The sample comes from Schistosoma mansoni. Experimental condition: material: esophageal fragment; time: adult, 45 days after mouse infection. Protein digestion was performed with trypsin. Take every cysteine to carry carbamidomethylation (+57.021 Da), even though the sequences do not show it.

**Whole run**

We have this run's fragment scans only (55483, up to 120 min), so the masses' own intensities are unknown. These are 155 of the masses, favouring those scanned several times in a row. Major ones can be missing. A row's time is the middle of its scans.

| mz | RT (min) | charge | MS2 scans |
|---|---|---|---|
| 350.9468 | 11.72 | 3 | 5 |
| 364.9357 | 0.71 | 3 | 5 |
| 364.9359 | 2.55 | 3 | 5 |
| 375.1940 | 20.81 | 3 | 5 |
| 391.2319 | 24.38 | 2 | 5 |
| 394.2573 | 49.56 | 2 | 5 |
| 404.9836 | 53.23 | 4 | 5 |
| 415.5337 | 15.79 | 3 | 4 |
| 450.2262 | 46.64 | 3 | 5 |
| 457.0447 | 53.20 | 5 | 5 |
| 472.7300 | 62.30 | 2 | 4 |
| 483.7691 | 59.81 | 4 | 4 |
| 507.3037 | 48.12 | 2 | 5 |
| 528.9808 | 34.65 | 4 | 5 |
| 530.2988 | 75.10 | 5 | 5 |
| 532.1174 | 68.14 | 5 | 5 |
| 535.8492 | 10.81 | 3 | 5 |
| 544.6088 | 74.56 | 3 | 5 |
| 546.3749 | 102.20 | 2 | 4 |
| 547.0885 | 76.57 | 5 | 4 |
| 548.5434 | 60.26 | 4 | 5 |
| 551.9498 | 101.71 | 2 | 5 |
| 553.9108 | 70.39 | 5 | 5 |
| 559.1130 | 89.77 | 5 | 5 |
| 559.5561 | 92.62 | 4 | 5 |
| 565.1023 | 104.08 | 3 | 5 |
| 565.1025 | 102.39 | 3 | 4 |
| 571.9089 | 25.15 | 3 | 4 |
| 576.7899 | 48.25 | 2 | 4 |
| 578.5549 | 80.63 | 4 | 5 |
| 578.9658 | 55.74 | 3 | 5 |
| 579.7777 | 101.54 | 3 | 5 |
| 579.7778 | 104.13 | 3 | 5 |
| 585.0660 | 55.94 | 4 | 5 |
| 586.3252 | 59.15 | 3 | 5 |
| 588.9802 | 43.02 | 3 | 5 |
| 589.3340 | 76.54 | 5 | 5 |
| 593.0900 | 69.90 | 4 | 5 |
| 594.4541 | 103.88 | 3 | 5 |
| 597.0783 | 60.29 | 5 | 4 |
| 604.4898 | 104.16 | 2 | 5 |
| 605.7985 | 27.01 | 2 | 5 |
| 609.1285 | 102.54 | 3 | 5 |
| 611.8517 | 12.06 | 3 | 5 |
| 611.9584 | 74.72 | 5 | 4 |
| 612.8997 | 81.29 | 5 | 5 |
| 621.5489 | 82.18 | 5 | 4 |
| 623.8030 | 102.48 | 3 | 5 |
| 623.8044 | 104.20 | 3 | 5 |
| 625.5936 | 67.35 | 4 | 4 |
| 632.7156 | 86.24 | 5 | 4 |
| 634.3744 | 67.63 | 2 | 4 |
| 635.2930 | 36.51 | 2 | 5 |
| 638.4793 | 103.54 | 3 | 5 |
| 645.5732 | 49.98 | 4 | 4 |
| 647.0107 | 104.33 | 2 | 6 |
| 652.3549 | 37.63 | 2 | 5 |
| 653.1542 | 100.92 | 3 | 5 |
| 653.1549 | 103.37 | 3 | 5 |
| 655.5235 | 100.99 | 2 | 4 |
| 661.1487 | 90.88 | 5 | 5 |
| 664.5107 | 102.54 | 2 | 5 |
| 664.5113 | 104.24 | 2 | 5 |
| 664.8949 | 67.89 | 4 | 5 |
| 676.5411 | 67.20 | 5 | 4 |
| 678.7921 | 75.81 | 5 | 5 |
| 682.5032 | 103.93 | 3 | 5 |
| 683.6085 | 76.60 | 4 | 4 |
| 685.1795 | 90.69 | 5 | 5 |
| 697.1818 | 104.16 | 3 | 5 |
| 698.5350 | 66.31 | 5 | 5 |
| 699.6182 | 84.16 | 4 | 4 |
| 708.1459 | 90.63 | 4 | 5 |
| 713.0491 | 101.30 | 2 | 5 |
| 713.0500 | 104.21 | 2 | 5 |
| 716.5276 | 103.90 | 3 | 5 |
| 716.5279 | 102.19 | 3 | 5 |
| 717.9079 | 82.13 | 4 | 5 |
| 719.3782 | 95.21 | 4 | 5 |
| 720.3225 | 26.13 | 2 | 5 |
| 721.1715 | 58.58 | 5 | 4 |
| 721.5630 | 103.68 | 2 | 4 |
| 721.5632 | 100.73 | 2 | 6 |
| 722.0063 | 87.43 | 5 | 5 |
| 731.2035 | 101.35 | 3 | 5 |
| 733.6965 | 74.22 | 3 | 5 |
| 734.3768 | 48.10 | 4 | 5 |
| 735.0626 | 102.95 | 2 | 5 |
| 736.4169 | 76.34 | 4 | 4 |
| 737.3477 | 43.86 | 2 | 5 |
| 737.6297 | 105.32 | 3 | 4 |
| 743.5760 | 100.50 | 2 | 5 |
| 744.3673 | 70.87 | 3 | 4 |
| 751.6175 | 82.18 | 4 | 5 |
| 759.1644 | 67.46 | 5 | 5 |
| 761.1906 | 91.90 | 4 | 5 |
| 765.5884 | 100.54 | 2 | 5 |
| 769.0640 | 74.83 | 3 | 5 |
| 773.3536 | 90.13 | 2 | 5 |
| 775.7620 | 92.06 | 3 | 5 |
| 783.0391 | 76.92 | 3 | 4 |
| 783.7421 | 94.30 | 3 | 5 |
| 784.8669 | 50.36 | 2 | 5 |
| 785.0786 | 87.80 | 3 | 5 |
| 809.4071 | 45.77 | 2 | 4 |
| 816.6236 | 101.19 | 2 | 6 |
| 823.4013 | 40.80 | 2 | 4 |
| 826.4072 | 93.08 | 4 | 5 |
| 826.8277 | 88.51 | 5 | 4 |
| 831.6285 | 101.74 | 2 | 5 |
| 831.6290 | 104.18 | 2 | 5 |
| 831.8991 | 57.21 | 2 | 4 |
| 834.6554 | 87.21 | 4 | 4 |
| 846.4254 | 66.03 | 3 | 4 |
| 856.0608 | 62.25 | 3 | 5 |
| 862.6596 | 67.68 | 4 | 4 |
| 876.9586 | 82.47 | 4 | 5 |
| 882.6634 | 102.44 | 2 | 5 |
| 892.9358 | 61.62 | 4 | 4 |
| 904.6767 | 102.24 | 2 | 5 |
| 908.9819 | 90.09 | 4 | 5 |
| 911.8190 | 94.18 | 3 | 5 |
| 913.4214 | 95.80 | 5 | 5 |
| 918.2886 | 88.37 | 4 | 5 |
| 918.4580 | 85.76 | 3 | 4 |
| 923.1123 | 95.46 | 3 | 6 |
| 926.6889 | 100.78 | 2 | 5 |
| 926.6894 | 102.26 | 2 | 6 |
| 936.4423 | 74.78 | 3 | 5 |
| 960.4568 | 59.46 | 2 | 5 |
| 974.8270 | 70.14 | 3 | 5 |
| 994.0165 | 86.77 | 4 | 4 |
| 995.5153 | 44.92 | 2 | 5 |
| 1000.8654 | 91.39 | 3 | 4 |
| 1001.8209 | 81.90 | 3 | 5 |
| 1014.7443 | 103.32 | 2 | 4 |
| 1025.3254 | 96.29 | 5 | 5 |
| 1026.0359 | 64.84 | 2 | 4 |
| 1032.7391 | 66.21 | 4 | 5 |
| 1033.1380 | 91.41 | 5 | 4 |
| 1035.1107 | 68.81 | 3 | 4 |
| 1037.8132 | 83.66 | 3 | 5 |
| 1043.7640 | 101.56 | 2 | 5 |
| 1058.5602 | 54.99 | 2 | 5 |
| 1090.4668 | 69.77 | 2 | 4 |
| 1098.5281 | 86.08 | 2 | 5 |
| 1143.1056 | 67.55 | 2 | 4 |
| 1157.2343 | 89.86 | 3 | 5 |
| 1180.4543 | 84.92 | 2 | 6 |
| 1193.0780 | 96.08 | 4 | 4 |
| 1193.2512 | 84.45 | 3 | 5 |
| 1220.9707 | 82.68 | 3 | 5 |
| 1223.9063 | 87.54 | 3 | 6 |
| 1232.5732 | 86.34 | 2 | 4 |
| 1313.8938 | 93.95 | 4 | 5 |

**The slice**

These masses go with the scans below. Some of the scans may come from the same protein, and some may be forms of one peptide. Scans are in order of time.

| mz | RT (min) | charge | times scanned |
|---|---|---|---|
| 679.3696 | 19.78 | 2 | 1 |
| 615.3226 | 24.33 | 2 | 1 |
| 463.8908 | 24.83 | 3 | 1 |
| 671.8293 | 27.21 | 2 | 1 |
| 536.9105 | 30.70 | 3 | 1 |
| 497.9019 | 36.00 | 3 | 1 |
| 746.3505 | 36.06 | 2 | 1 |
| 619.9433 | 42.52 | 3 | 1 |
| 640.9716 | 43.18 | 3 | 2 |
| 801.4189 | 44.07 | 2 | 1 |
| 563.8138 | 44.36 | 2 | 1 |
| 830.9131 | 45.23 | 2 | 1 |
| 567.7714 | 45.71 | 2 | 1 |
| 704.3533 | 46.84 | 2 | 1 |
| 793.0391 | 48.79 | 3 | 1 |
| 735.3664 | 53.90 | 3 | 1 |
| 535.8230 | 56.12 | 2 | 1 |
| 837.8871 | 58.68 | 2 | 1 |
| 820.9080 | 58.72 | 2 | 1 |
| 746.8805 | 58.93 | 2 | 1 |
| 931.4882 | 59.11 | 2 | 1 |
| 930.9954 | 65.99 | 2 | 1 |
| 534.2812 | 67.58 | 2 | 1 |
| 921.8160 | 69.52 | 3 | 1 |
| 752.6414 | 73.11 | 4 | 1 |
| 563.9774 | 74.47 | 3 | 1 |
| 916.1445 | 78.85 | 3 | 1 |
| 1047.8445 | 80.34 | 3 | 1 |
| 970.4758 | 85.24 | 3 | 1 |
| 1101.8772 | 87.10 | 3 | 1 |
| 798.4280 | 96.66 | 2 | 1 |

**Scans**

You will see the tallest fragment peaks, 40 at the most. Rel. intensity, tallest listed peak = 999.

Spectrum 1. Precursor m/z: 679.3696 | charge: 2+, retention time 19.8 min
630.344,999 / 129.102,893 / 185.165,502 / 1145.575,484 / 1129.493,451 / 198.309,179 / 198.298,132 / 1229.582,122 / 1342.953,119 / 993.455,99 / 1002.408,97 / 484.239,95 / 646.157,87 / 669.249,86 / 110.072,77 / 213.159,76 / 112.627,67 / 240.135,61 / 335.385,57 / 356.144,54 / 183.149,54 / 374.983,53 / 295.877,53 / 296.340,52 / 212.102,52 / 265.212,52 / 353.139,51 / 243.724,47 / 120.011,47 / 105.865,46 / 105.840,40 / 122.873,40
Candidates: {"IVSSNQVPEEKK": "low"}
Protein: MICOS complex subunit MIC10 (c797_g1_i1, A0A146MHV0), if the peptide is right
Interpreted peaks: 630.344 = y5, 1145.575 = y10, 213.159 = b2, 129.102 = y1-H2O, 484.239 = b5-NH3, 185.165 = a2, 356.144 = internal PEE

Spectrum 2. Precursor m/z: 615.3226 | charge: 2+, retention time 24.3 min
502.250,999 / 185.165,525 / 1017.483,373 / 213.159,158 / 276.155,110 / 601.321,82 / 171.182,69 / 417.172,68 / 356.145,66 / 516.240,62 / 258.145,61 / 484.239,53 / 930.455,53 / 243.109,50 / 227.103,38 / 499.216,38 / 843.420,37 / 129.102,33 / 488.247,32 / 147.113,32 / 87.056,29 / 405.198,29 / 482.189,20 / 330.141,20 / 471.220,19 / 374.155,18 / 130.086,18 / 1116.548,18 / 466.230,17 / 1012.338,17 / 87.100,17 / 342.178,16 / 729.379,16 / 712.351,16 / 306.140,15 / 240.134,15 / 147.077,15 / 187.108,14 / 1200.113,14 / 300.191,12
Candidates: {"IVSSNQVPEEK": "high"}
Protein: MICOS complex subunit MIC10 (c797_g1_i1, A0A146MHV0)
Interpreted peaks: 147.113 = y1, 276.155 = y2, 405.198 = y3, 502.250 = y4, 601.321 = y5, 729.379 = y6, 843.420 = y7, 930.455 = y8, 1017.483 = y9, 1116.548 = y10, 213.159 = b2, 300.191 = b3, 129.102 = y1-H2O, 130.086 = y1-NH3, 258.145 = y2-H2O, 712.351 = y6-NH3, 484.239 = b5-NH3, 185.165 = a2, 187.108 = internal VS, 227.103 = internal PE, 243.109 = internal NQ, 330.141 = internal SNQ, 342.178 = internal NQV, 356.145 = internal PEE, 417.172 = internal SSNQ, 87.056 = immonium N

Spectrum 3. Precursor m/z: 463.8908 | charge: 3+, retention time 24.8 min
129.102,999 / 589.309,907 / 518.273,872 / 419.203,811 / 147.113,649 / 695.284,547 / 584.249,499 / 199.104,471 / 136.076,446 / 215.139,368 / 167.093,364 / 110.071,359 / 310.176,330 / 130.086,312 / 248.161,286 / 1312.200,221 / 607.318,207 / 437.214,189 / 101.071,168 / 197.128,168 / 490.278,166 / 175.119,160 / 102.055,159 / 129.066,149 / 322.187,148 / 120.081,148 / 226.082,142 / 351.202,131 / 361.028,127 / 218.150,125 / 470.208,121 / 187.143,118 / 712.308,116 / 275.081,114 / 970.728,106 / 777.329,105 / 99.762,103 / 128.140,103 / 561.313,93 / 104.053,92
Candidates: none found

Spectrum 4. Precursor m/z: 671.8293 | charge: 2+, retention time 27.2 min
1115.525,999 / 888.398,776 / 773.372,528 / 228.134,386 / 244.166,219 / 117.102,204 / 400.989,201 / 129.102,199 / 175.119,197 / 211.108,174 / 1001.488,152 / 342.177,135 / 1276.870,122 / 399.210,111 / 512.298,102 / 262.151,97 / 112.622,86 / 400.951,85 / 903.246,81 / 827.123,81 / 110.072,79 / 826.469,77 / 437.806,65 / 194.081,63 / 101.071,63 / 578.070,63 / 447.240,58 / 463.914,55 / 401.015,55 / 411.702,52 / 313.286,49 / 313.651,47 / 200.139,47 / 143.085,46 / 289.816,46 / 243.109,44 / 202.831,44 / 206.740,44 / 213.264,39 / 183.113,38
Candidates: {"VQNLDTCLHSR": "high"}
Protein: Phosphorylase b kinase regulatory subunit (A0A3Q0KRG1)
Interpreted peaks: 175.119 = y1, 262.151 = y2, 399.210 = y3, 512.298 = y4, 773.372 = y6, 888.398 = y7, 1001.488 = y8, 1115.525 = y9, 228.134 = b2, 342.177 = b3, 211.108 = b2-NH3, 200.139 = a2, 243.109 = internal QN, 101.071 = immonium Q, 110.072 = immonium H

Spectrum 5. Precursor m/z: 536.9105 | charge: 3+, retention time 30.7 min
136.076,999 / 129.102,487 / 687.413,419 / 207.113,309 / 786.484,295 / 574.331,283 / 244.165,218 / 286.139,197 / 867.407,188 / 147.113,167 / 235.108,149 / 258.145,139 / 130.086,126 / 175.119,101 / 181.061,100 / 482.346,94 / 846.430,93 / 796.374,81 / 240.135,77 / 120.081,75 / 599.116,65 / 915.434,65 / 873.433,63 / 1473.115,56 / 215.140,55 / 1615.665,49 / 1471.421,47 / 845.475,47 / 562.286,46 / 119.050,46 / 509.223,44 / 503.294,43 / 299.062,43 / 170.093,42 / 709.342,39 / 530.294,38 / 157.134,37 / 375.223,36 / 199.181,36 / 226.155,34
Candidates: {"NM[Oxidation]TELHASSICMAK": "fairly high"}
Protein: Phosphorylase b kinase regulatory subunit (A0A3Q0KRG1)
Interpreted peaks: 147.113 = y1, 509.223 = y4, 709.342 = y6, 796.374 = y7, 867.407 = y8, 129.102 = y1-H2O, 130.086 = y1-NH3

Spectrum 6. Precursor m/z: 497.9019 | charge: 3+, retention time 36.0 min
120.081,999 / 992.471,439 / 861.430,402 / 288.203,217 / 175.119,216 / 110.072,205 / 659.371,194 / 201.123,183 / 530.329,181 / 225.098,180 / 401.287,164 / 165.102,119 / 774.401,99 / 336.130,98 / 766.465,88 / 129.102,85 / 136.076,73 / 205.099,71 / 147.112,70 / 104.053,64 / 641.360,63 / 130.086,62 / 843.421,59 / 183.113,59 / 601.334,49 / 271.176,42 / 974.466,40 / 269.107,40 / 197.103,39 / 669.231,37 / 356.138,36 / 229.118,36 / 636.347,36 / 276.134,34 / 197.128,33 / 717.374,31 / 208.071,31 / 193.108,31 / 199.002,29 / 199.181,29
Candidates: {"FQSHMSDEEIIR": "high"}
Protein: Phosphorylase b kinase regulatory subunit (A0A3Q0KRG1)
Interpreted peaks: 175.119 = y1, 288.203 = y2, 401.287 = y3, 530.329 = y4, 659.371 = y5, 774.401 = y6, 861.430 = y7, 992.471 = y8, 276.134 = b2, 271.176 = y2-NH3, 641.360 = y5-H2O, 843.421 = y7-H2O, 974.466 = y8-H2O, 197.103 = internal SH-CO, 225.098 = internal SH, 269.107 = internal HM, 356.138 = internal SHM, 104.053 = immonium M, 110.072 = immonium H, 120.081 = immonium F

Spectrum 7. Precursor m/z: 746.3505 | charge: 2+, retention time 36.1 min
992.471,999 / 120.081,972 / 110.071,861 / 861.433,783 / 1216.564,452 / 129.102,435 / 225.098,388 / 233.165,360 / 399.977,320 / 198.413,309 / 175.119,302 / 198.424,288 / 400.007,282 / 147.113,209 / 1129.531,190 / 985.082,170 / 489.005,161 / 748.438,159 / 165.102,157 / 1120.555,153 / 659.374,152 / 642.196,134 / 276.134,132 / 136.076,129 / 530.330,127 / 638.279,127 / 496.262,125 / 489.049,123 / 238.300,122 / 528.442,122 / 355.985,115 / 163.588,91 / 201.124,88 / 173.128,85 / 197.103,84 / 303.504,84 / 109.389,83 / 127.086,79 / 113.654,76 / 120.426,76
The same neutral mass as scan 6, in a different charge state and at about the same time. The peaks in common include scan 6's b2, y1, y4, y5, y7 and y8.
Candidates: {"FQSHMSDEEIIR": "high"}
Protein: Phosphorylase b kinase regulatory subunit (A0A3Q0KRG1)
Interpreted peaks: 175.119 = y1, 530.330 = y4, 659.374 = y5, 861.433 = y7, 992.471 = y8, 1129.531 = y9, 1216.564 = y10, 276.134 = b2, 197.103 = internal SH-CO, 225.098 = internal SH, 110.071 = immonium H, 120.081 = immonium F

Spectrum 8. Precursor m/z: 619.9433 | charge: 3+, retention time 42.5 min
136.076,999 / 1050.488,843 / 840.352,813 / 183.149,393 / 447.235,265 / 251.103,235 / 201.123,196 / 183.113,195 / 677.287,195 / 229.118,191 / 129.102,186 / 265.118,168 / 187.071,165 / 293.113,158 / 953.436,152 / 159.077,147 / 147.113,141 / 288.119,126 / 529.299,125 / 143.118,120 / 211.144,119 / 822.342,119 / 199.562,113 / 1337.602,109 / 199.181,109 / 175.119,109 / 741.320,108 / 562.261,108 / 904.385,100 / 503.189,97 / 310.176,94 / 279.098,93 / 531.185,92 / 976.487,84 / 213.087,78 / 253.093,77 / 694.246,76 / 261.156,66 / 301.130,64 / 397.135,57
Candidates: {"LDYETGEPIYDDHYK": "high"}
Protein: Phosphorylase b kinase regulatory subunit (A0A3Q0KRG1)
Interpreted peaks: 147.113 = y1, 310.176 = y2, 447.235 = y3, 562.261 = y4, 677.287 = y5, 840.352 = y6, 953.436 = y7, 1050.488 = y8, 1337.602 = y11, 229.118 = b2, 129.102 = y1-H2O, 822.342 = y6-H2O, 201.123 = a2, 159.077 = internal TG, 183.149 = internal PI-CO, 187.071 = internal GE, 211.144 = internal PI, 251.103 = internal DY-CO, 253.093 = internal DH, 265.118 = internal YE-CO, 279.098 = internal DY, 288.119 = internal ETG, 293.113 = internal YE, 301.130 = internal HY, 531.185 = internal YDDH, 741.320 = internal PIYDDH, 136.076 = immonium Y

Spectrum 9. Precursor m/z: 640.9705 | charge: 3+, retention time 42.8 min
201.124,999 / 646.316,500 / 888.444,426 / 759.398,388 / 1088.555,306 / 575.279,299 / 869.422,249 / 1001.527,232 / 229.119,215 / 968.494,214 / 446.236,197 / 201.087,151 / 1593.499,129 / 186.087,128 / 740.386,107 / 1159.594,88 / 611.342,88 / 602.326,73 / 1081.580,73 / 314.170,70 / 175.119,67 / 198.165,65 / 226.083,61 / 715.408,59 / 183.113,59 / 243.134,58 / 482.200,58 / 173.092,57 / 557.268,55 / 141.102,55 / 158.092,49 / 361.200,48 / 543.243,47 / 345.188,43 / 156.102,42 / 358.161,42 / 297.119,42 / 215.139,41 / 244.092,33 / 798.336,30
Candidates: {"TVSGNSSCSSQNRRSHR at M+1": "very low", "QGANSSPRSPTM[Oxidation]TGPNFR": "very low"}
Interpreted peaks (best match): 175.119 = y1, 201.124 = b2, 158.092 = y1-NH3, 183.113 = b2-H2O
Probable second peptide in the scan: AEIVEEHLWR [z=2] - 201.087 = b2, 314.170 = b3, 361.200 = y2, 611.342 = y4, 740.386 = y5, 869.422 = y6, 968.494 = y7, 1081.580 = y8

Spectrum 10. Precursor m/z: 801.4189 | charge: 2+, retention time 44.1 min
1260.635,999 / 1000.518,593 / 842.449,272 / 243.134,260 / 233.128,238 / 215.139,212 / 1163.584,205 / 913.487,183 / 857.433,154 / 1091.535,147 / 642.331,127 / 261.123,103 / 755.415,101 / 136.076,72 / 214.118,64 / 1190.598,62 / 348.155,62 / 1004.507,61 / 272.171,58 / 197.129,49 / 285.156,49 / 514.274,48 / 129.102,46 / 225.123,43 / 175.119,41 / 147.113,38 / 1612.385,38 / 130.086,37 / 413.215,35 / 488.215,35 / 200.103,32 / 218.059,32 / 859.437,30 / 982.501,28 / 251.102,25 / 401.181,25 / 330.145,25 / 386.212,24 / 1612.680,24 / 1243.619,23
Candidates: {"ELVPYSASIQQNPR": "high"}
Protein: Putative gtp binding protein (G4VKM6)
Interpreted peaks: 175.119 = y1, 272.171 = y2, 386.212 = y3, 514.274 = y4, 642.331 = y5, 755.415 = y6, 842.449 = y7, 913.487 = y8, 1000.518 = y9, 1163.584 = y10, 1260.635 = y11, 243.134 = b2, 413.215 = y7-NH3++, 982.501 = y9-H2O, 225.123 = b2-H2O, 215.139 = a2, 197.129 = internal VP, 233.128 = internal PY-CO, 251.102 = internal YS, 261.123 = internal PY, 330.145 = internal PYS-H2O, 348.155 = internal PYS, 136.076 = immonium Y

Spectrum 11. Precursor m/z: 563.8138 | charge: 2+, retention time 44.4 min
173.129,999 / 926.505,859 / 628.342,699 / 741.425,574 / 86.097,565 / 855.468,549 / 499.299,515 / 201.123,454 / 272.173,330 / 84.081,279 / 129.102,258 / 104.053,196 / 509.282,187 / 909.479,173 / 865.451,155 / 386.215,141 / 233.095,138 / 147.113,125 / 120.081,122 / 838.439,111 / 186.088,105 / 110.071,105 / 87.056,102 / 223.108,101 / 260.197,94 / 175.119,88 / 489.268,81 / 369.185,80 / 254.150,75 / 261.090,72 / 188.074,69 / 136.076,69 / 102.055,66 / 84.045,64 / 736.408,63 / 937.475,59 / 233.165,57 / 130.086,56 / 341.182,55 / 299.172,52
Candidates: {"SLANLEINPR": "high"}
Protein: Phosphorylase b kinase regulatory subunit (A0A3Q0KRG1)
Interpreted peaks: 175.119 = y1, 272.173 = y2, 386.215 = y3, 499.299 = y4, 926.505 = y8, 201.123 = b2, 369.185 = y3-NH3, 909.479 = y8-NH3, 254.150 = b3-H2O, 838.439 = b8-NH3, 173.129 = a2, 186.088 = internal AN, 299.172 = internal LAN, 84.045 = immonium E-H2O, 86.097 = immonium L/I, 87.056 = immonium N, 102.055 = immonium E

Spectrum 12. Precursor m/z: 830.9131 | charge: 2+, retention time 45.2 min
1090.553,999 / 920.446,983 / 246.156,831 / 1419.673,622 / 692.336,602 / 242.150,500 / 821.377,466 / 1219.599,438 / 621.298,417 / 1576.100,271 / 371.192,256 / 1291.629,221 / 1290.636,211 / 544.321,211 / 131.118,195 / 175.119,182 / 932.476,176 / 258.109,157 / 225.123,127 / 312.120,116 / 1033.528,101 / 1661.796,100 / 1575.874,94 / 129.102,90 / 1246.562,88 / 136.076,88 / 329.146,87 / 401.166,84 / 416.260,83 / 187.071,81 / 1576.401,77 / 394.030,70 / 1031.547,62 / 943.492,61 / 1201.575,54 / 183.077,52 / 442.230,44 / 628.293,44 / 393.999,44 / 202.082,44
Candidates: {"IQEAEGIVEAPYDAR": "high"}
Protein: Nefa_Nip30_N domain-containing protein (C4Q726)
Interpreted peaks: 175.119 = y1, 246.156 = y2, 621.298 = y5, 692.336 = y6, 821.377 = y7, 920.446 = y8, 1033.528 = y9, 1090.553 = y10, 1219.599 = y11, 1290.636 = y12, 1419.673 = y13, 242.150 = b2, 371.192 = b3, 442.230 = b4, 628.293 = b6, 1201.575 = y11-H2O, 225.123 = b2-NH3, 187.071 = internal EG, 258.109 = internal QE, 329.146 = internal QEA, 136.076 = immonium Y, 1291.629 = y12 13C

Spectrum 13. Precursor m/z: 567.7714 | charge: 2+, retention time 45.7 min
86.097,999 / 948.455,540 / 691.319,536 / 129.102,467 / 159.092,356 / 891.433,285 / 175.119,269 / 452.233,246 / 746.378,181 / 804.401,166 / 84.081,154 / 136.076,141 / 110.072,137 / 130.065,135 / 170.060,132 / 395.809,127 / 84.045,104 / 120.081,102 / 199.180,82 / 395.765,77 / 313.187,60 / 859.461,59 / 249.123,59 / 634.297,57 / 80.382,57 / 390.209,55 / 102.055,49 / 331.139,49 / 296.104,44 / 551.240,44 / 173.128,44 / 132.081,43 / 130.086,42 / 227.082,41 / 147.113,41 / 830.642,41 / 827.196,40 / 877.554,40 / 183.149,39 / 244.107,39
Candidates: {"WGSLGCELGR": "high"}
Protein: Putative trim56 protein (A0A3Q0KG24)
Interpreted peaks: 175.119 = y1, 634.297 = y5, 691.319 = y6, 804.401 = y7, 891.433 = y8, 948.455 = y9, 244.107 = b2, 331.139 = b3, 84.045 = immonium E-H2O, 86.097 = immonium L/I, 102.055 = immonium E, 159.092 = immonium W

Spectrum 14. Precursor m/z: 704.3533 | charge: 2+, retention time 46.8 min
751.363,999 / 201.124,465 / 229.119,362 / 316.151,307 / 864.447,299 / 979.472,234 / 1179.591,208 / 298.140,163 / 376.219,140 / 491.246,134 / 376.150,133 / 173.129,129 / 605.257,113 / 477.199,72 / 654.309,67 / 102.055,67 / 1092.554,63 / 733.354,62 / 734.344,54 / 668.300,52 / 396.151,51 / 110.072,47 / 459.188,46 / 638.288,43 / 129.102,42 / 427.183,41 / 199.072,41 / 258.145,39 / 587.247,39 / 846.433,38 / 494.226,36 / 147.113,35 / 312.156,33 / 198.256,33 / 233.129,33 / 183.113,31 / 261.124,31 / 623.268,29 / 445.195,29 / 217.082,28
Candidates: {"VESLDLPYDTQK": "high"}
Protein: Heterogeneous nuclear ribonucleoprotein,putative (G4LYB8)
Interpreted peaks: 147.113 = y1, 376.219 = y3, 491.246 = y4, 654.309 = y5, 751.363 = y6, 864.447 = y7, 979.472 = y8, 1092.554 = y9, 1179.591 = y10, 229.119 = b2, 316.151 = b3, 129.102 = y1-H2O, 258.145 = y2-NH3, 733.354 = y6-H2O, 846.433 = y7-H2O, 298.140 = b3-H2O, 201.124 = a2, 199.072 = internal ES-H2O, 217.082 = internal ES, 233.129 = internal PY-CO, 261.124 = internal PY, 376.150 = internal PYD, 445.195 = internal ESLD, 477.199 = internal PYDT, 605.257 = internal PYDTQ, 102.055 = immonium E

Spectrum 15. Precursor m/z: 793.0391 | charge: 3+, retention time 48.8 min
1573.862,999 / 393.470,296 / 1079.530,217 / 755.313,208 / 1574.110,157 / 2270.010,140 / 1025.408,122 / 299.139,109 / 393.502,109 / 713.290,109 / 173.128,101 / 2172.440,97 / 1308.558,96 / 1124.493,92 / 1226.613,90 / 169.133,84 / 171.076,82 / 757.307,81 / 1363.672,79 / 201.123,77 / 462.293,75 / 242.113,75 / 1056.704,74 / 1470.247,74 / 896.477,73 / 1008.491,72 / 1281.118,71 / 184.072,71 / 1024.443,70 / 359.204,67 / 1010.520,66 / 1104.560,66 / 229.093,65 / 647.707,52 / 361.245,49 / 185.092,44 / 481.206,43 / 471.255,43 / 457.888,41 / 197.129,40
Candidates: {"LSNNSDTNPAHFATGSWDTTIK": "fairly high"}
Protein: WD_REPEATS_REGION domain-containing protein (A0A5K4EZT6)
Interpreted peaks: 361.245 = y3, 462.293 = y4, 1008.491 = y9, 1079.530 = y10, 1226.613 = y11, 1363.672 = y12, 201.123 = b2, 173.128 = a2

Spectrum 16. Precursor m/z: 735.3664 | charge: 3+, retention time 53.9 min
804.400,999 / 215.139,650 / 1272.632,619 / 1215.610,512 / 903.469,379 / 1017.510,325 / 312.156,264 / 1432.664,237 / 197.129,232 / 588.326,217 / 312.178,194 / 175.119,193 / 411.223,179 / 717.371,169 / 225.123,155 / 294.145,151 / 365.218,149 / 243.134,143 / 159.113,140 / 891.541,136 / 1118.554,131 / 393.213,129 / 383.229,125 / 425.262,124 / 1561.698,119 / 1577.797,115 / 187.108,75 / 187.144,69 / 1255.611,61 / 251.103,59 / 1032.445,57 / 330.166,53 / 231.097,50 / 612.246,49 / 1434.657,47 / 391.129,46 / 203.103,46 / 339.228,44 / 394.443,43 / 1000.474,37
Candidates: {"ELSVITECGPTNVSEYIHR": "fairly high"}
Protein: Phosphorylase b kinase regulatory subunit (A0A3Q0KRG1)
Interpreted peaks: 175.119 = y1, 312.178 = y2, 425.262 = y3, 588.326 = y4, 717.371 = y5, 804.400 = y6, 903.469 = y7, 1017.510 = y8, 1118.554 = y9, 1215.610 = y10, 1272.632 = y11, 1432.664 = y12, 1561.698 = y13, 243.134 = b2, 330.166 = b3, 1255.611 = y11-NH3, 225.123 = b2-H2O, 312.156 = b3-H2O, 411.223 = b4-H2O, 215.139 = a2, 159.113 = internal SV-CO, 187.108 = internal SV, 203.103 = internal TE-CO, 231.097 = internal TE, 391.129 = internal TEC

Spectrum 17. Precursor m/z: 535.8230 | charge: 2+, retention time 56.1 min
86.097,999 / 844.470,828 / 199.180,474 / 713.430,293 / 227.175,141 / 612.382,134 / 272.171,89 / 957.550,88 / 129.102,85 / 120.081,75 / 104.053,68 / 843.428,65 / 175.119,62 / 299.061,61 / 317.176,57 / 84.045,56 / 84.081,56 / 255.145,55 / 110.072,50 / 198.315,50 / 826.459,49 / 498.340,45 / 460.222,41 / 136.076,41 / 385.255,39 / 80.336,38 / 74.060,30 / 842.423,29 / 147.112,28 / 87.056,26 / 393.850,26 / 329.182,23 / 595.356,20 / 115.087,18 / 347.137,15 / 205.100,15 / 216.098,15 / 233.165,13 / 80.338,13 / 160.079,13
Candidates: {"IIMTNLLPR": "high"}
Protein: Phosphorylase b kinase regulatory subunit (A0A3Q0KRG1)
Interpreted peaks: 175.119 = y1, 272.171 = y2, 385.255 = y3, 498.340 = y4, 612.382 = y5, 713.430 = y6, 844.470 = y7, 957.550 = y8, 227.175 = b2, 255.145 = y2-NH3, 595.356 = y5-NH3, 826.459 = y7-H2O, 199.180 = a2, 216.098 = internal TN, 329.182 = internal TNL, 347.137 = internal MTN, 460.222 = internal IMTN, 74.060 = immonium T, 86.097 = immonium L/I, 87.056 = immonium N, 104.053 = immonium M

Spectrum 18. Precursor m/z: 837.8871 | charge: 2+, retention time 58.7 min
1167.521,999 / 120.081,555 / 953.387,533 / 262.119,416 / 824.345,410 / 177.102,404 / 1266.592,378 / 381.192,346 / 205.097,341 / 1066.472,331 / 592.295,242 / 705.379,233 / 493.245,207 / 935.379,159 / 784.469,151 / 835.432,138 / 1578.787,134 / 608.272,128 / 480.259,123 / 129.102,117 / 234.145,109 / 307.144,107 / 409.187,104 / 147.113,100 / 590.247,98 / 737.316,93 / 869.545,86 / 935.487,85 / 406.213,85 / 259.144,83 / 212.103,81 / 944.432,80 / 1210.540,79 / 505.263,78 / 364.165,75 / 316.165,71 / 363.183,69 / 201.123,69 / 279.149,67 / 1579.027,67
Candidates: {"GFGFVTLESEDCVSK": "high"}
Protein: Heterogeneous nuclear ribonucleoprotein,putative (G4LYB8)
Interpreted peaks: 147.113 = y1, 234.145 = y2, 493.245 = y4, 608.272 = y5, 737.316 = y6, 824.345 = y7, 953.387 = y8, 1066.472 = y9, 1167.521 = y10, 1266.592 = y11, 205.097 = b2, 262.119 = b3, 409.187 = b4, 129.102 = y1-H2O, 935.379 = y8-H2O, 177.102 = a2, 381.192 = a4, 201.123 = internal VT, 120.081 = immonium F

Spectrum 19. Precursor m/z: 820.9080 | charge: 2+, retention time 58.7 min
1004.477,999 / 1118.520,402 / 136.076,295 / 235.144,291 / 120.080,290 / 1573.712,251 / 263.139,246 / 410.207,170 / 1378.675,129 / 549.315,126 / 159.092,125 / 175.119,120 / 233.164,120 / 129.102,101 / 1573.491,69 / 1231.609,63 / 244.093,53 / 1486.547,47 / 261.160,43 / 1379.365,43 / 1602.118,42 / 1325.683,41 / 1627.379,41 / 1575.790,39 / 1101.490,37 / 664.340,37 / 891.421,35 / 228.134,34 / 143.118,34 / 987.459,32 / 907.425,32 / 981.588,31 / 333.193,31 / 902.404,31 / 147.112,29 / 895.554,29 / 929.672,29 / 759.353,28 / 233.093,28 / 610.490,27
Candidates: {"YVFLNPNEDQFVR": "high"}
Protein: Putative gtp binding protein (G4VKM6)
Interpreted peaks: 175.119 = y1, 549.315 = y4, 664.340 = y5, 907.425 = y7, 1004.477 = y8, 1118.520 = y9, 1231.609 = y10, 1378.675 = y11, 263.139 = b2, 410.207 = b3, 987.459 = y8-NH3, 1101.490 = y9-NH3, 235.144 = a2, 228.134 = internal LN, 233.164 = internal FL-CO, 244.093 = internal NE, 261.160 = internal FL, 120.080 = immonium F, 136.076 = immonium Y

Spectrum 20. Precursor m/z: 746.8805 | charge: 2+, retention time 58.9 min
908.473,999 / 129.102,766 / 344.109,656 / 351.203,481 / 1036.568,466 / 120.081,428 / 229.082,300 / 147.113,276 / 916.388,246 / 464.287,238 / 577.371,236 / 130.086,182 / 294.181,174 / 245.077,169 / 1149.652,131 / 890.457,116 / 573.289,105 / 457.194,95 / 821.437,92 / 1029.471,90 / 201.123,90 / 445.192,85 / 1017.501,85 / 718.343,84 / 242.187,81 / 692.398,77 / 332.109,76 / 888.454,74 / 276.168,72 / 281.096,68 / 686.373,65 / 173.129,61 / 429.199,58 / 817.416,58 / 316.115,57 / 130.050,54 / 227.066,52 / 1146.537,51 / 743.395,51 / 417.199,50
Candidates: {"[Acetyl]-GEDLKSEDILGFK": "high"}
Protein: MICOS complex subunit MIC10 (c797_g1_i1, A0A146MHV0)
Interpreted peaks: 147.113 = y1, 294.181 = y2, 351.203 = y3, 464.287 = y4, 577.371 = y5, 692.398 = y6, 821.437 = y7, 908.473 = y8, 1036.568 = y9, 1149.652 = y10, 229.082 = b2, 344.109 = b3, 457.194 = b4, 916.388 = b8, 1029.471 = b9, 129.102 = y1-H2O, 130.086 = y1-NH3, 890.457 = y8-H2O, 316.115 = a3, 429.199 = a4, 227.066 = internal ED-H2O, 242.187 = internal LK, 245.077 = internal ED, 332.109 = internal SED, 445.192 = internal SEDI, 120.081 = immonium F

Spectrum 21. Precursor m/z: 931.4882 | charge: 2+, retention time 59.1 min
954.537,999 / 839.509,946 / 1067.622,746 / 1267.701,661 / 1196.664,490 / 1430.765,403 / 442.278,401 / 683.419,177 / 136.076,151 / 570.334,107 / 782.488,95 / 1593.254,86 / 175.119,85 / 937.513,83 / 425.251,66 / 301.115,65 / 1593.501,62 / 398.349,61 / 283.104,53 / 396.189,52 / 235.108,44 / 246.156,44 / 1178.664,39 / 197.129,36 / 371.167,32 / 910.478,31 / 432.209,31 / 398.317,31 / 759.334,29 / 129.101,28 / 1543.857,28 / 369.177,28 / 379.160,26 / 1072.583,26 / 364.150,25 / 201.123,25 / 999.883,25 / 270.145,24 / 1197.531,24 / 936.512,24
Candidates: {"GSSSLYAELN[Deamidated]GVLQPVAR": "high"}
Protein: Translocon-associated protein subunit delta (G4VHM6)
Interpreted peaks: 175.119 = y1, 246.156 = y2, 442.278 = y4, 570.334 = y5, 683.419 = y6, 782.488 = y7, 839.509 = y8, 954.537 = y9, 1067.622 = y10, 1196.664 = y11, 1267.701 = y12, 1430.765 = y13, 1543.857 = y14, 432.209 = b5, 425.251 = y4-NH3, 937.513 = y9-NH3, 1178.664 = y11-H2O, 301.115 = b4-H2O, 197.129 = internal PV, 201.123 = internal SL, 235.108 = internal YA, 364.150 = internal YAE, 136.076 = immonium Y

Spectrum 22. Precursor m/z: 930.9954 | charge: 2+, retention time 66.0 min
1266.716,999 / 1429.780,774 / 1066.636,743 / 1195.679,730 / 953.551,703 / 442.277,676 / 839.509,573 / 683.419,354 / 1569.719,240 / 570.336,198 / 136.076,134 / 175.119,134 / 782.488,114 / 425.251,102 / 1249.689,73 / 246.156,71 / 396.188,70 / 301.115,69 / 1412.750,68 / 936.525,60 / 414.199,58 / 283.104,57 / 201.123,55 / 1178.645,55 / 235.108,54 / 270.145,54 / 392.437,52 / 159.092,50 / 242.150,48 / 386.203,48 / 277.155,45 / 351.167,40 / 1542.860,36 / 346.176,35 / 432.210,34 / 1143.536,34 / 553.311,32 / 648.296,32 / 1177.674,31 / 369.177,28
Against scan 21, this peptide measures about 0.99 Da lighter. The peaks in common include scan 21's b5, y1, y2, y4, y5, y6, y7 and y8. Shifted by that mass: scan 21's y9 to 953.551, y10 to 1066.636, y11 to 1195.679, y12 to 1266.716, y13 to 1429.780.
Candidates: {"GSSSLYAELNGVLQPVAR": "high"}
Protein: Translocon-associated protein subunit delta (G4VHM6)
Interpreted peaks: 175.119 = y1, 246.156 = y2, 442.277 = y4, 570.336 = y5, 683.419 = y6, 782.488 = y7, 839.509 = y8, 953.551 = y9, 1066.636 = y10, 1195.679 = y11, 1266.716 = y12, 1429.780 = y13, 1542.860 = y14, 432.210 = b5, 425.251 = y4-NH3, 553.311 = y5-NH3, 936.525 = y9-NH3, 1177.674 = y11-H2O, 1178.645 = y11-NH3, 1249.689 = y12-NH3, 1412.750 = y13-NH3, 301.115 = b4-H2O, 414.199 = b5-H2O, 648.296 = b7-H2O, 201.123 = internal SL, 235.108 = internal YA, 242.150 = internal LQ, 277.155 = internal LY, 136.076 = immonium Y

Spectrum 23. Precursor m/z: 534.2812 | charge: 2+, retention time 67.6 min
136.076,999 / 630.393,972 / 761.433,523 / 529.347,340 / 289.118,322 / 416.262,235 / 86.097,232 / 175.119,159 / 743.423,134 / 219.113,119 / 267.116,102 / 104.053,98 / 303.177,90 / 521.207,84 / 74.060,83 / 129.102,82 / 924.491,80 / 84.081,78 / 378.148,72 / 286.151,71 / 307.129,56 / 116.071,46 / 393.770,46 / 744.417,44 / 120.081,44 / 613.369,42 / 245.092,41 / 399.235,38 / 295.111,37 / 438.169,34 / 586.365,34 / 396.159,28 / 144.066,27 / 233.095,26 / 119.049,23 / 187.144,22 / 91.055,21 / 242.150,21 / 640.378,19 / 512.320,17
Candidates: {"[Acetyl]-TYMTLLQR": "high"}
Protein: Acidic leucine-rich nuclear phosphoprotein 32-related protein (G4VMR9)
Interpreted peaks: 175.119 = y1, 303.177 = y2, 416.262 = y3, 529.347 = y4, 630.393 = y5, 761.433 = y6, 924.491 = y7, 144.066 = b1, 307.129 = b2, 438.169 = b3, 286.151 = y2-NH3, 399.235 = y3-NH3, 512.320 = y4-NH3, 613.369 = y5-NH3, 743.423 = y6-H2O, 289.118 = b2-H2O, 521.207 = b4-H2O, 116.071 = a1, 233.095 = internal MT, 242.150 = internal LQ, 267.116 = internal YM-CO, 295.111 = internal YM, 378.148 = internal YMT-H2O, 396.159 = internal YMT, 74.060 = immonium T, 86.097 = immonium L/I, 104.053 = immonium M, 136.076 = immonium Y

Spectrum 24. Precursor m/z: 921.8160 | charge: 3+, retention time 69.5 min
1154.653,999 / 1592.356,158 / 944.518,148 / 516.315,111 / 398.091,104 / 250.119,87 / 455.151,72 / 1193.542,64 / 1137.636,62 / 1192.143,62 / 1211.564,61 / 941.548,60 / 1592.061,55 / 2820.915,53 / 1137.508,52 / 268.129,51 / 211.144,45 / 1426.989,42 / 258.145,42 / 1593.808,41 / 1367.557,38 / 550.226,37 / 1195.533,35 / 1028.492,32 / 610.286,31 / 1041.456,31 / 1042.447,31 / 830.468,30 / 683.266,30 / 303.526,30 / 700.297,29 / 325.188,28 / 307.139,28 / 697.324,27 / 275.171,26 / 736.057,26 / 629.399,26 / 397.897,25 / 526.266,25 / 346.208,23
Candidates: {"QGNDGLDGLGNLGPSTLPINSNLGLAQK": "fairly high"}
Protein: Putative syntaxin (A0A3Q0KTH8)
Interpreted peaks: 275.171 = y2, 346.208 = y3, 516.315 = y5, 629.399 = y6, 830.468 = y8, 944.518 = y9, 1154.653 = y11, 700.297 = b7, 1041.456 = b11, 1211.564 = b13, 258.145 = y2-NH3, 1137.636 = y11-NH3, 455.151 = b5-NH3, 683.266 = b7-NH3, 1137.508 = b12-NH3, 1193.542 = b13-H2O, 211.144 = internal LP, 325.188 = internal PIN

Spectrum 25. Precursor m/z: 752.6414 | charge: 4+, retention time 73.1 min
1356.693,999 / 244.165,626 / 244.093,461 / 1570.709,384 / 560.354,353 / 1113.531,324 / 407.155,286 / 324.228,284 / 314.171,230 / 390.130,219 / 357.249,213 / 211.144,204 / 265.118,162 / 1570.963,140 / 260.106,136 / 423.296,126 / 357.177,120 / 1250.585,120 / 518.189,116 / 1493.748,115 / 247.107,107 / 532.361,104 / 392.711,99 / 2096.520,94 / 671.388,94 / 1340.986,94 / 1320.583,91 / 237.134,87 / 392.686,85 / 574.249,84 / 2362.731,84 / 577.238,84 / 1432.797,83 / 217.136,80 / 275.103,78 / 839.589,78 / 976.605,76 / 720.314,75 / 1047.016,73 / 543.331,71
Candidates: {"ALEYDQLMQPLLVHPISESYHWLPK": "fairly high"}
Protein: Phosphorylase b kinase regulatory subunit (A0A3Q0KRG1)
Interpreted peaks: 244.165 = y2, 357.249 = y3, 543.331 = y4, 1356.693 = y11, 1493.748 = y12, 314.171 = b3, 720.314 = b6, 574.249 = b5-H2O, 324.228 = internal PLL, 357.177 = internal DQL, 407.155 = internal YDQ, 423.296 = internal PLLV, 560.354 = internal PLLVH

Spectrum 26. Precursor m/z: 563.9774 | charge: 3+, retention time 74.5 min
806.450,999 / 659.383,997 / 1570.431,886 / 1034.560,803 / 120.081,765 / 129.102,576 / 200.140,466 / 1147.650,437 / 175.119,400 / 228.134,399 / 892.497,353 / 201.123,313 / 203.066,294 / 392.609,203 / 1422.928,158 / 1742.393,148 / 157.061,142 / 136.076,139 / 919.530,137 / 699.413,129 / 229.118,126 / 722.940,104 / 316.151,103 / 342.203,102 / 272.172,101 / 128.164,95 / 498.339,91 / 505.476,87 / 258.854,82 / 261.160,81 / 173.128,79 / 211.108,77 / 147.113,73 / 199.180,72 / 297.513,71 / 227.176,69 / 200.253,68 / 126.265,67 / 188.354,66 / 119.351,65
Candidates: {"SDLNILDLFGGELKR": "high"}
Protein: Dopey-related (A0A5K4EV74)
Interpreted peaks: 175.119 = y1, 659.383 = y6, 806.450 = y7, 919.530 = y8, 1034.560 = y9, 1147.650 = y10, 203.066 = b2, 316.151 = b3, 200.140 = y3-NH3++, 199.180 = internal IL-CO, 201.123 = internal DL-CO, 227.176 = internal IL, 228.134 = internal LN, 229.118 = internal DL, 261.160 = internal LF, 342.203 = internal ILD, 120.081 = immonium F

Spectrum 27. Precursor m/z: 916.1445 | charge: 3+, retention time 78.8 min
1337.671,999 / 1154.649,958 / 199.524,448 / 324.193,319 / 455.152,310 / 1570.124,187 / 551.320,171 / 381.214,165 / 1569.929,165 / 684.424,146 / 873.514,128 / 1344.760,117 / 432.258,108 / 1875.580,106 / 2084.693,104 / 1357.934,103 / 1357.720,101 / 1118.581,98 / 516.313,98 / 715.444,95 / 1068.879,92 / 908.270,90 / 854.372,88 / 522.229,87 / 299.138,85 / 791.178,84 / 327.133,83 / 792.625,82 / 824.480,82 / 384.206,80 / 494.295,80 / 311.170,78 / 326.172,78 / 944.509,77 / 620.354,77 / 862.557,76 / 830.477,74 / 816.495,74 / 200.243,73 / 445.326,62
Compared with scan 24, the neutral mass is about 17.01 Da lighter. The peaks in common include scan 24's y5, y8, y9 and y11.
Candidates: {"[Gln->pyro-Glu]-QGNDGLDGLGNLGPSTLPINSNLGLAQK": "low"}
Protein: Putative syntaxin (A0A3Q0KTH8), if the peptide is right
Interpreted peaks: 516.313 = y5, 830.477 = y8, 944.509 = y9, 1154.649 = y11, 455.152 = b5

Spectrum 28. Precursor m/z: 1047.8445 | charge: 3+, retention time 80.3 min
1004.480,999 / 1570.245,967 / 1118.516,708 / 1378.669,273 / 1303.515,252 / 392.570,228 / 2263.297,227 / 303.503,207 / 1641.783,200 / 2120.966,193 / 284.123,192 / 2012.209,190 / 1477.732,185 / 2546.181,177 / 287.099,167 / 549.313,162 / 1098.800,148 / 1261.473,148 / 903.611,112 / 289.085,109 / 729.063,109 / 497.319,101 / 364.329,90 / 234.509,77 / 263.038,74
Compared with scan 19, this peptide measures about 1500.71 Da heavier. Recurring here: that scan's y4, y8, y9 and y11.
Candidates: {"[Acetyl]-MDGNPSTLSILSDKYVFLNPNEDQFVR": "low"}
Protein: Putative gtp binding protein (G4VKM6), if the peptide is right
Interpreted peaks: 549.313 = y4, 1004.480 = y8, 1118.516 = y9, 1378.669 = y11, 1477.732 = y12, 289.085 = b2, 287.099 = internal DGN

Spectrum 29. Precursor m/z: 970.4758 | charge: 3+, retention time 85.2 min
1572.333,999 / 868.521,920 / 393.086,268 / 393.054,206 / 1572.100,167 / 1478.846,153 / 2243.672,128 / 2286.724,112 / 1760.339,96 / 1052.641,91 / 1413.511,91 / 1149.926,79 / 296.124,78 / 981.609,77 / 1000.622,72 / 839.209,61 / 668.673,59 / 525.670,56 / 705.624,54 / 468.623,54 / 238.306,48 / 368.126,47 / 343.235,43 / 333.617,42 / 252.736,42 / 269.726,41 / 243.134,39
Candidates: {"CGYTGEDGYEISVPSEIAIPIAEALVR": "low"}
Protein: Aminomethyltransferase (A0A5K4FCG5), if the peptide is right
Interpreted peaks: 868.521 = y8, 981.609 = y9, 1052.641 = y10, 1478.846 = y14

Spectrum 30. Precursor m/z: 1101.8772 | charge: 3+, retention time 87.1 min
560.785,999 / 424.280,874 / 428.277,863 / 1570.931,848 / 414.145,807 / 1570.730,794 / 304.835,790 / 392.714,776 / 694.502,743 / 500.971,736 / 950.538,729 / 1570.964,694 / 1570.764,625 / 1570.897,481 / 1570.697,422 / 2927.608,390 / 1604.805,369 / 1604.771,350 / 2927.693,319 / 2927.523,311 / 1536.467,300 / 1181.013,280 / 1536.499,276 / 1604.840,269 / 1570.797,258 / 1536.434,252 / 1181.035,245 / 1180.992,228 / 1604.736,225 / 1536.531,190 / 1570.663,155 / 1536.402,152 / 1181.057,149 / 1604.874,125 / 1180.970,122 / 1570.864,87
Candidates: unassigned

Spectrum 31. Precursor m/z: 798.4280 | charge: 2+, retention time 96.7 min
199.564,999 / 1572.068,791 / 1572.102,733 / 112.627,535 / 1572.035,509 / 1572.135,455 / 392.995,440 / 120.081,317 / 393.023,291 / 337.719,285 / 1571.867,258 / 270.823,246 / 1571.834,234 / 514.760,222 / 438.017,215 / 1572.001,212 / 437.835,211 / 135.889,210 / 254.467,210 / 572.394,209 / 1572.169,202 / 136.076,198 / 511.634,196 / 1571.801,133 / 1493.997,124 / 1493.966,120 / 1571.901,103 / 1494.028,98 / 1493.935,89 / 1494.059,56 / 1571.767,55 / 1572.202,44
Candidates: {"FCRNEAVFRGIVK": "low"}
Protein: Putative netrin (A0A3Q0KPX7), if the peptide is right
Interpreted peaks: 572.394 = y5, 120.081 = immonium F

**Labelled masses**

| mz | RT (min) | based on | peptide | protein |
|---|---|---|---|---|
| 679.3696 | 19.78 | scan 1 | IVSSNQVPEEKK (uncertain) | MICOS complex subunit MIC10 (A0A146MHV0), if the peptide is right |
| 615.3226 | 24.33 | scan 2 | IVSSNQVPEEK | MICOS complex subunit MIC10 (A0A146MHV0) |
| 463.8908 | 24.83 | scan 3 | unknown | - |
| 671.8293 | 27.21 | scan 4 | VQNLDTCLHSR | Phosphorylase b kinase regulatory subunit (A0A3Q0KRG1) |
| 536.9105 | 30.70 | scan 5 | NM[Oxidation]TELHASSICMAK | Phosphorylase b kinase regulatory subunit (A0A3Q0KRG1) |
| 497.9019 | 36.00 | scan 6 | FQSHMSDEEIIR | Phosphorylase b kinase regulatory subunit (A0A3Q0KRG1) |
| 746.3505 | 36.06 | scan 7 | FQSHMSDEEIIR | Phosphorylase b kinase regulatory subunit (A0A3Q0KRG1) |
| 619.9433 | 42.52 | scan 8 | LDYETGEPIYDDHYK | Phosphorylase b kinase regulatory subunit (A0A3Q0KRG1) |
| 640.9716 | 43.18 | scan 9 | TVSGNSSCSSQNRRSHR at M+1 (only a guess) | - |
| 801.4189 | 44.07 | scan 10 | ELVPYSASIQQNPR | Putative gtp binding protein (G4VKM6) |
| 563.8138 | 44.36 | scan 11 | SLANLEINPR | Phosphorylase b kinase regulatory subunit (A0A3Q0KRG1) |
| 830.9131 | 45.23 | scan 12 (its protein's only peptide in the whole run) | IQEAEGIVEAPYDAR | Nefa_Nip30_N domain-containing protein (C4Q726) (rests on one peptide) |
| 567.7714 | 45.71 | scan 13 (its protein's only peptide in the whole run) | WGSLGCELGR | Putative trim56 protein (A0A3Q0KG24) (rests on one peptide) |
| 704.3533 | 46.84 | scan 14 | VESLDLPYDTQK | Heterogeneous nuclear ribonucleoprotein,putative (G4LYB8) |
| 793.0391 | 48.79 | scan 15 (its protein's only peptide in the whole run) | LSNNSDTNPAHFATGSWDTTIK | WD_REPEATS_REGION domain-containing protein (A0A5K4EZT6) (rests on one peptide) |
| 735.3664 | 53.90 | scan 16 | ELSVITECGPTNVSEYIHR | Phosphorylase b kinase regulatory subunit (A0A3Q0KRG1) |
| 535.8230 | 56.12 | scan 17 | IIMTNLLPR | Phosphorylase b kinase regulatory subunit (A0A3Q0KRG1) |
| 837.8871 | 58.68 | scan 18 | GFGFVTLESEDCVSK | Heterogeneous nuclear ribonucleoprotein,putative (G4LYB8) |
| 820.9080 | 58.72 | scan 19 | YVFLNPNEDQFVR | Putative gtp binding protein (G4VKM6) |
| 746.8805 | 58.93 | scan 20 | [Acetyl]-GEDLKSEDILGFK | MICOS complex subunit MIC10 (A0A146MHV0) |
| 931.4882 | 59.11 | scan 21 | GSSSLYAELN[Deamidated]GVLQPVAR | Translocon-associated protein subunit delta (G4VHM6) |
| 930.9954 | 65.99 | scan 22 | GSSSLYAELNGVLQPVAR | Translocon-associated protein subunit delta (G4VHM6) |
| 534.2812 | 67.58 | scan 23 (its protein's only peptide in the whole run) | [Acetyl]-TYMTLLQR | Acidic leucine-rich nuclear phosphoprotein 32-related protein (G4VMR9) (rests on one peptide) |
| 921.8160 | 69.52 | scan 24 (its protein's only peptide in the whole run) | QGNDGLDGLGNLGPSTLPINSNLGLAQK | Putative syntaxin (A0A3Q0KTH8) (rests on one peptide) |
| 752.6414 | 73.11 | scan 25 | ALEYDQLMQPLLVHPISESYHWLPK | Phosphorylase b kinase regulatory subunit (A0A3Q0KRG1) |
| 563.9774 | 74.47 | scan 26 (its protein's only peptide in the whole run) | SDLNILDLFGGELKR | Dopey-related (A0A5K4EV74) (rests on one peptide) |
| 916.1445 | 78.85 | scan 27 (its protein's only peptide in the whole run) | [Gln->pyro-Glu]-QGNDGLDGLGNLGPSTLPINSNLGLAQK (uncertain) | Putative syntaxin (A0A3Q0KTH8), if the peptide is right (rests on one peptide) |
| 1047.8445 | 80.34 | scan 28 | [Acetyl]-MDGNPSTLSILSDKYVFLNPNEDQFVR (uncertain) | Putative gtp binding protein (G4VKM6), if the peptide is right |
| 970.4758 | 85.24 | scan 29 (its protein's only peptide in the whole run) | CGYTGEDGYEISVPSEIAIPIAEALVR (uncertain) | Aminomethyltransferase (A0A5K4FCG5), if the peptide is right (rests on one peptide) |
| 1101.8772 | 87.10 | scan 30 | unknown | - |
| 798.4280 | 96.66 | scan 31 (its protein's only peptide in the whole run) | FCRNEAVFRGIVK (uncertain) | Putative netrin (A0A3Q0KPX7), if the peptide is right (rests on one peptide) |

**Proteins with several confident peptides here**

- Scans 2 and 20: 2 peptides of MICOS complex subunit MIC10 (c797_g1_i1, A0A146MHV0). These scans cover residues 2-14 and 78-88 of its 91 residues. Scan 1 may belong here too.
- Scans 4, 5, 6, 7, 8, 11, 16, 17 and 25: 8 peptides of Phosphorylase b kinase regulatory subunit (A0A3Q0KRG1). These scans cover residues 112-137, 199-212, 246-254, 352-376, 683-694, 918-927 and 1000-1018 of its 1243 residues.
- Scans 10 and 19: 2 peptides of Putative gtp binding protein (G4VKM6). These scans cover residues 15-27 and 622-635 of its 730 residues. Scan 28 may belong here too.
- Scans 14 and 18: 2 peptides of Heterogeneous nuclear ribonucleoprotein,putative (G4LYB8). These scans cover residues 93-107 and 160-171 of its 380 residues.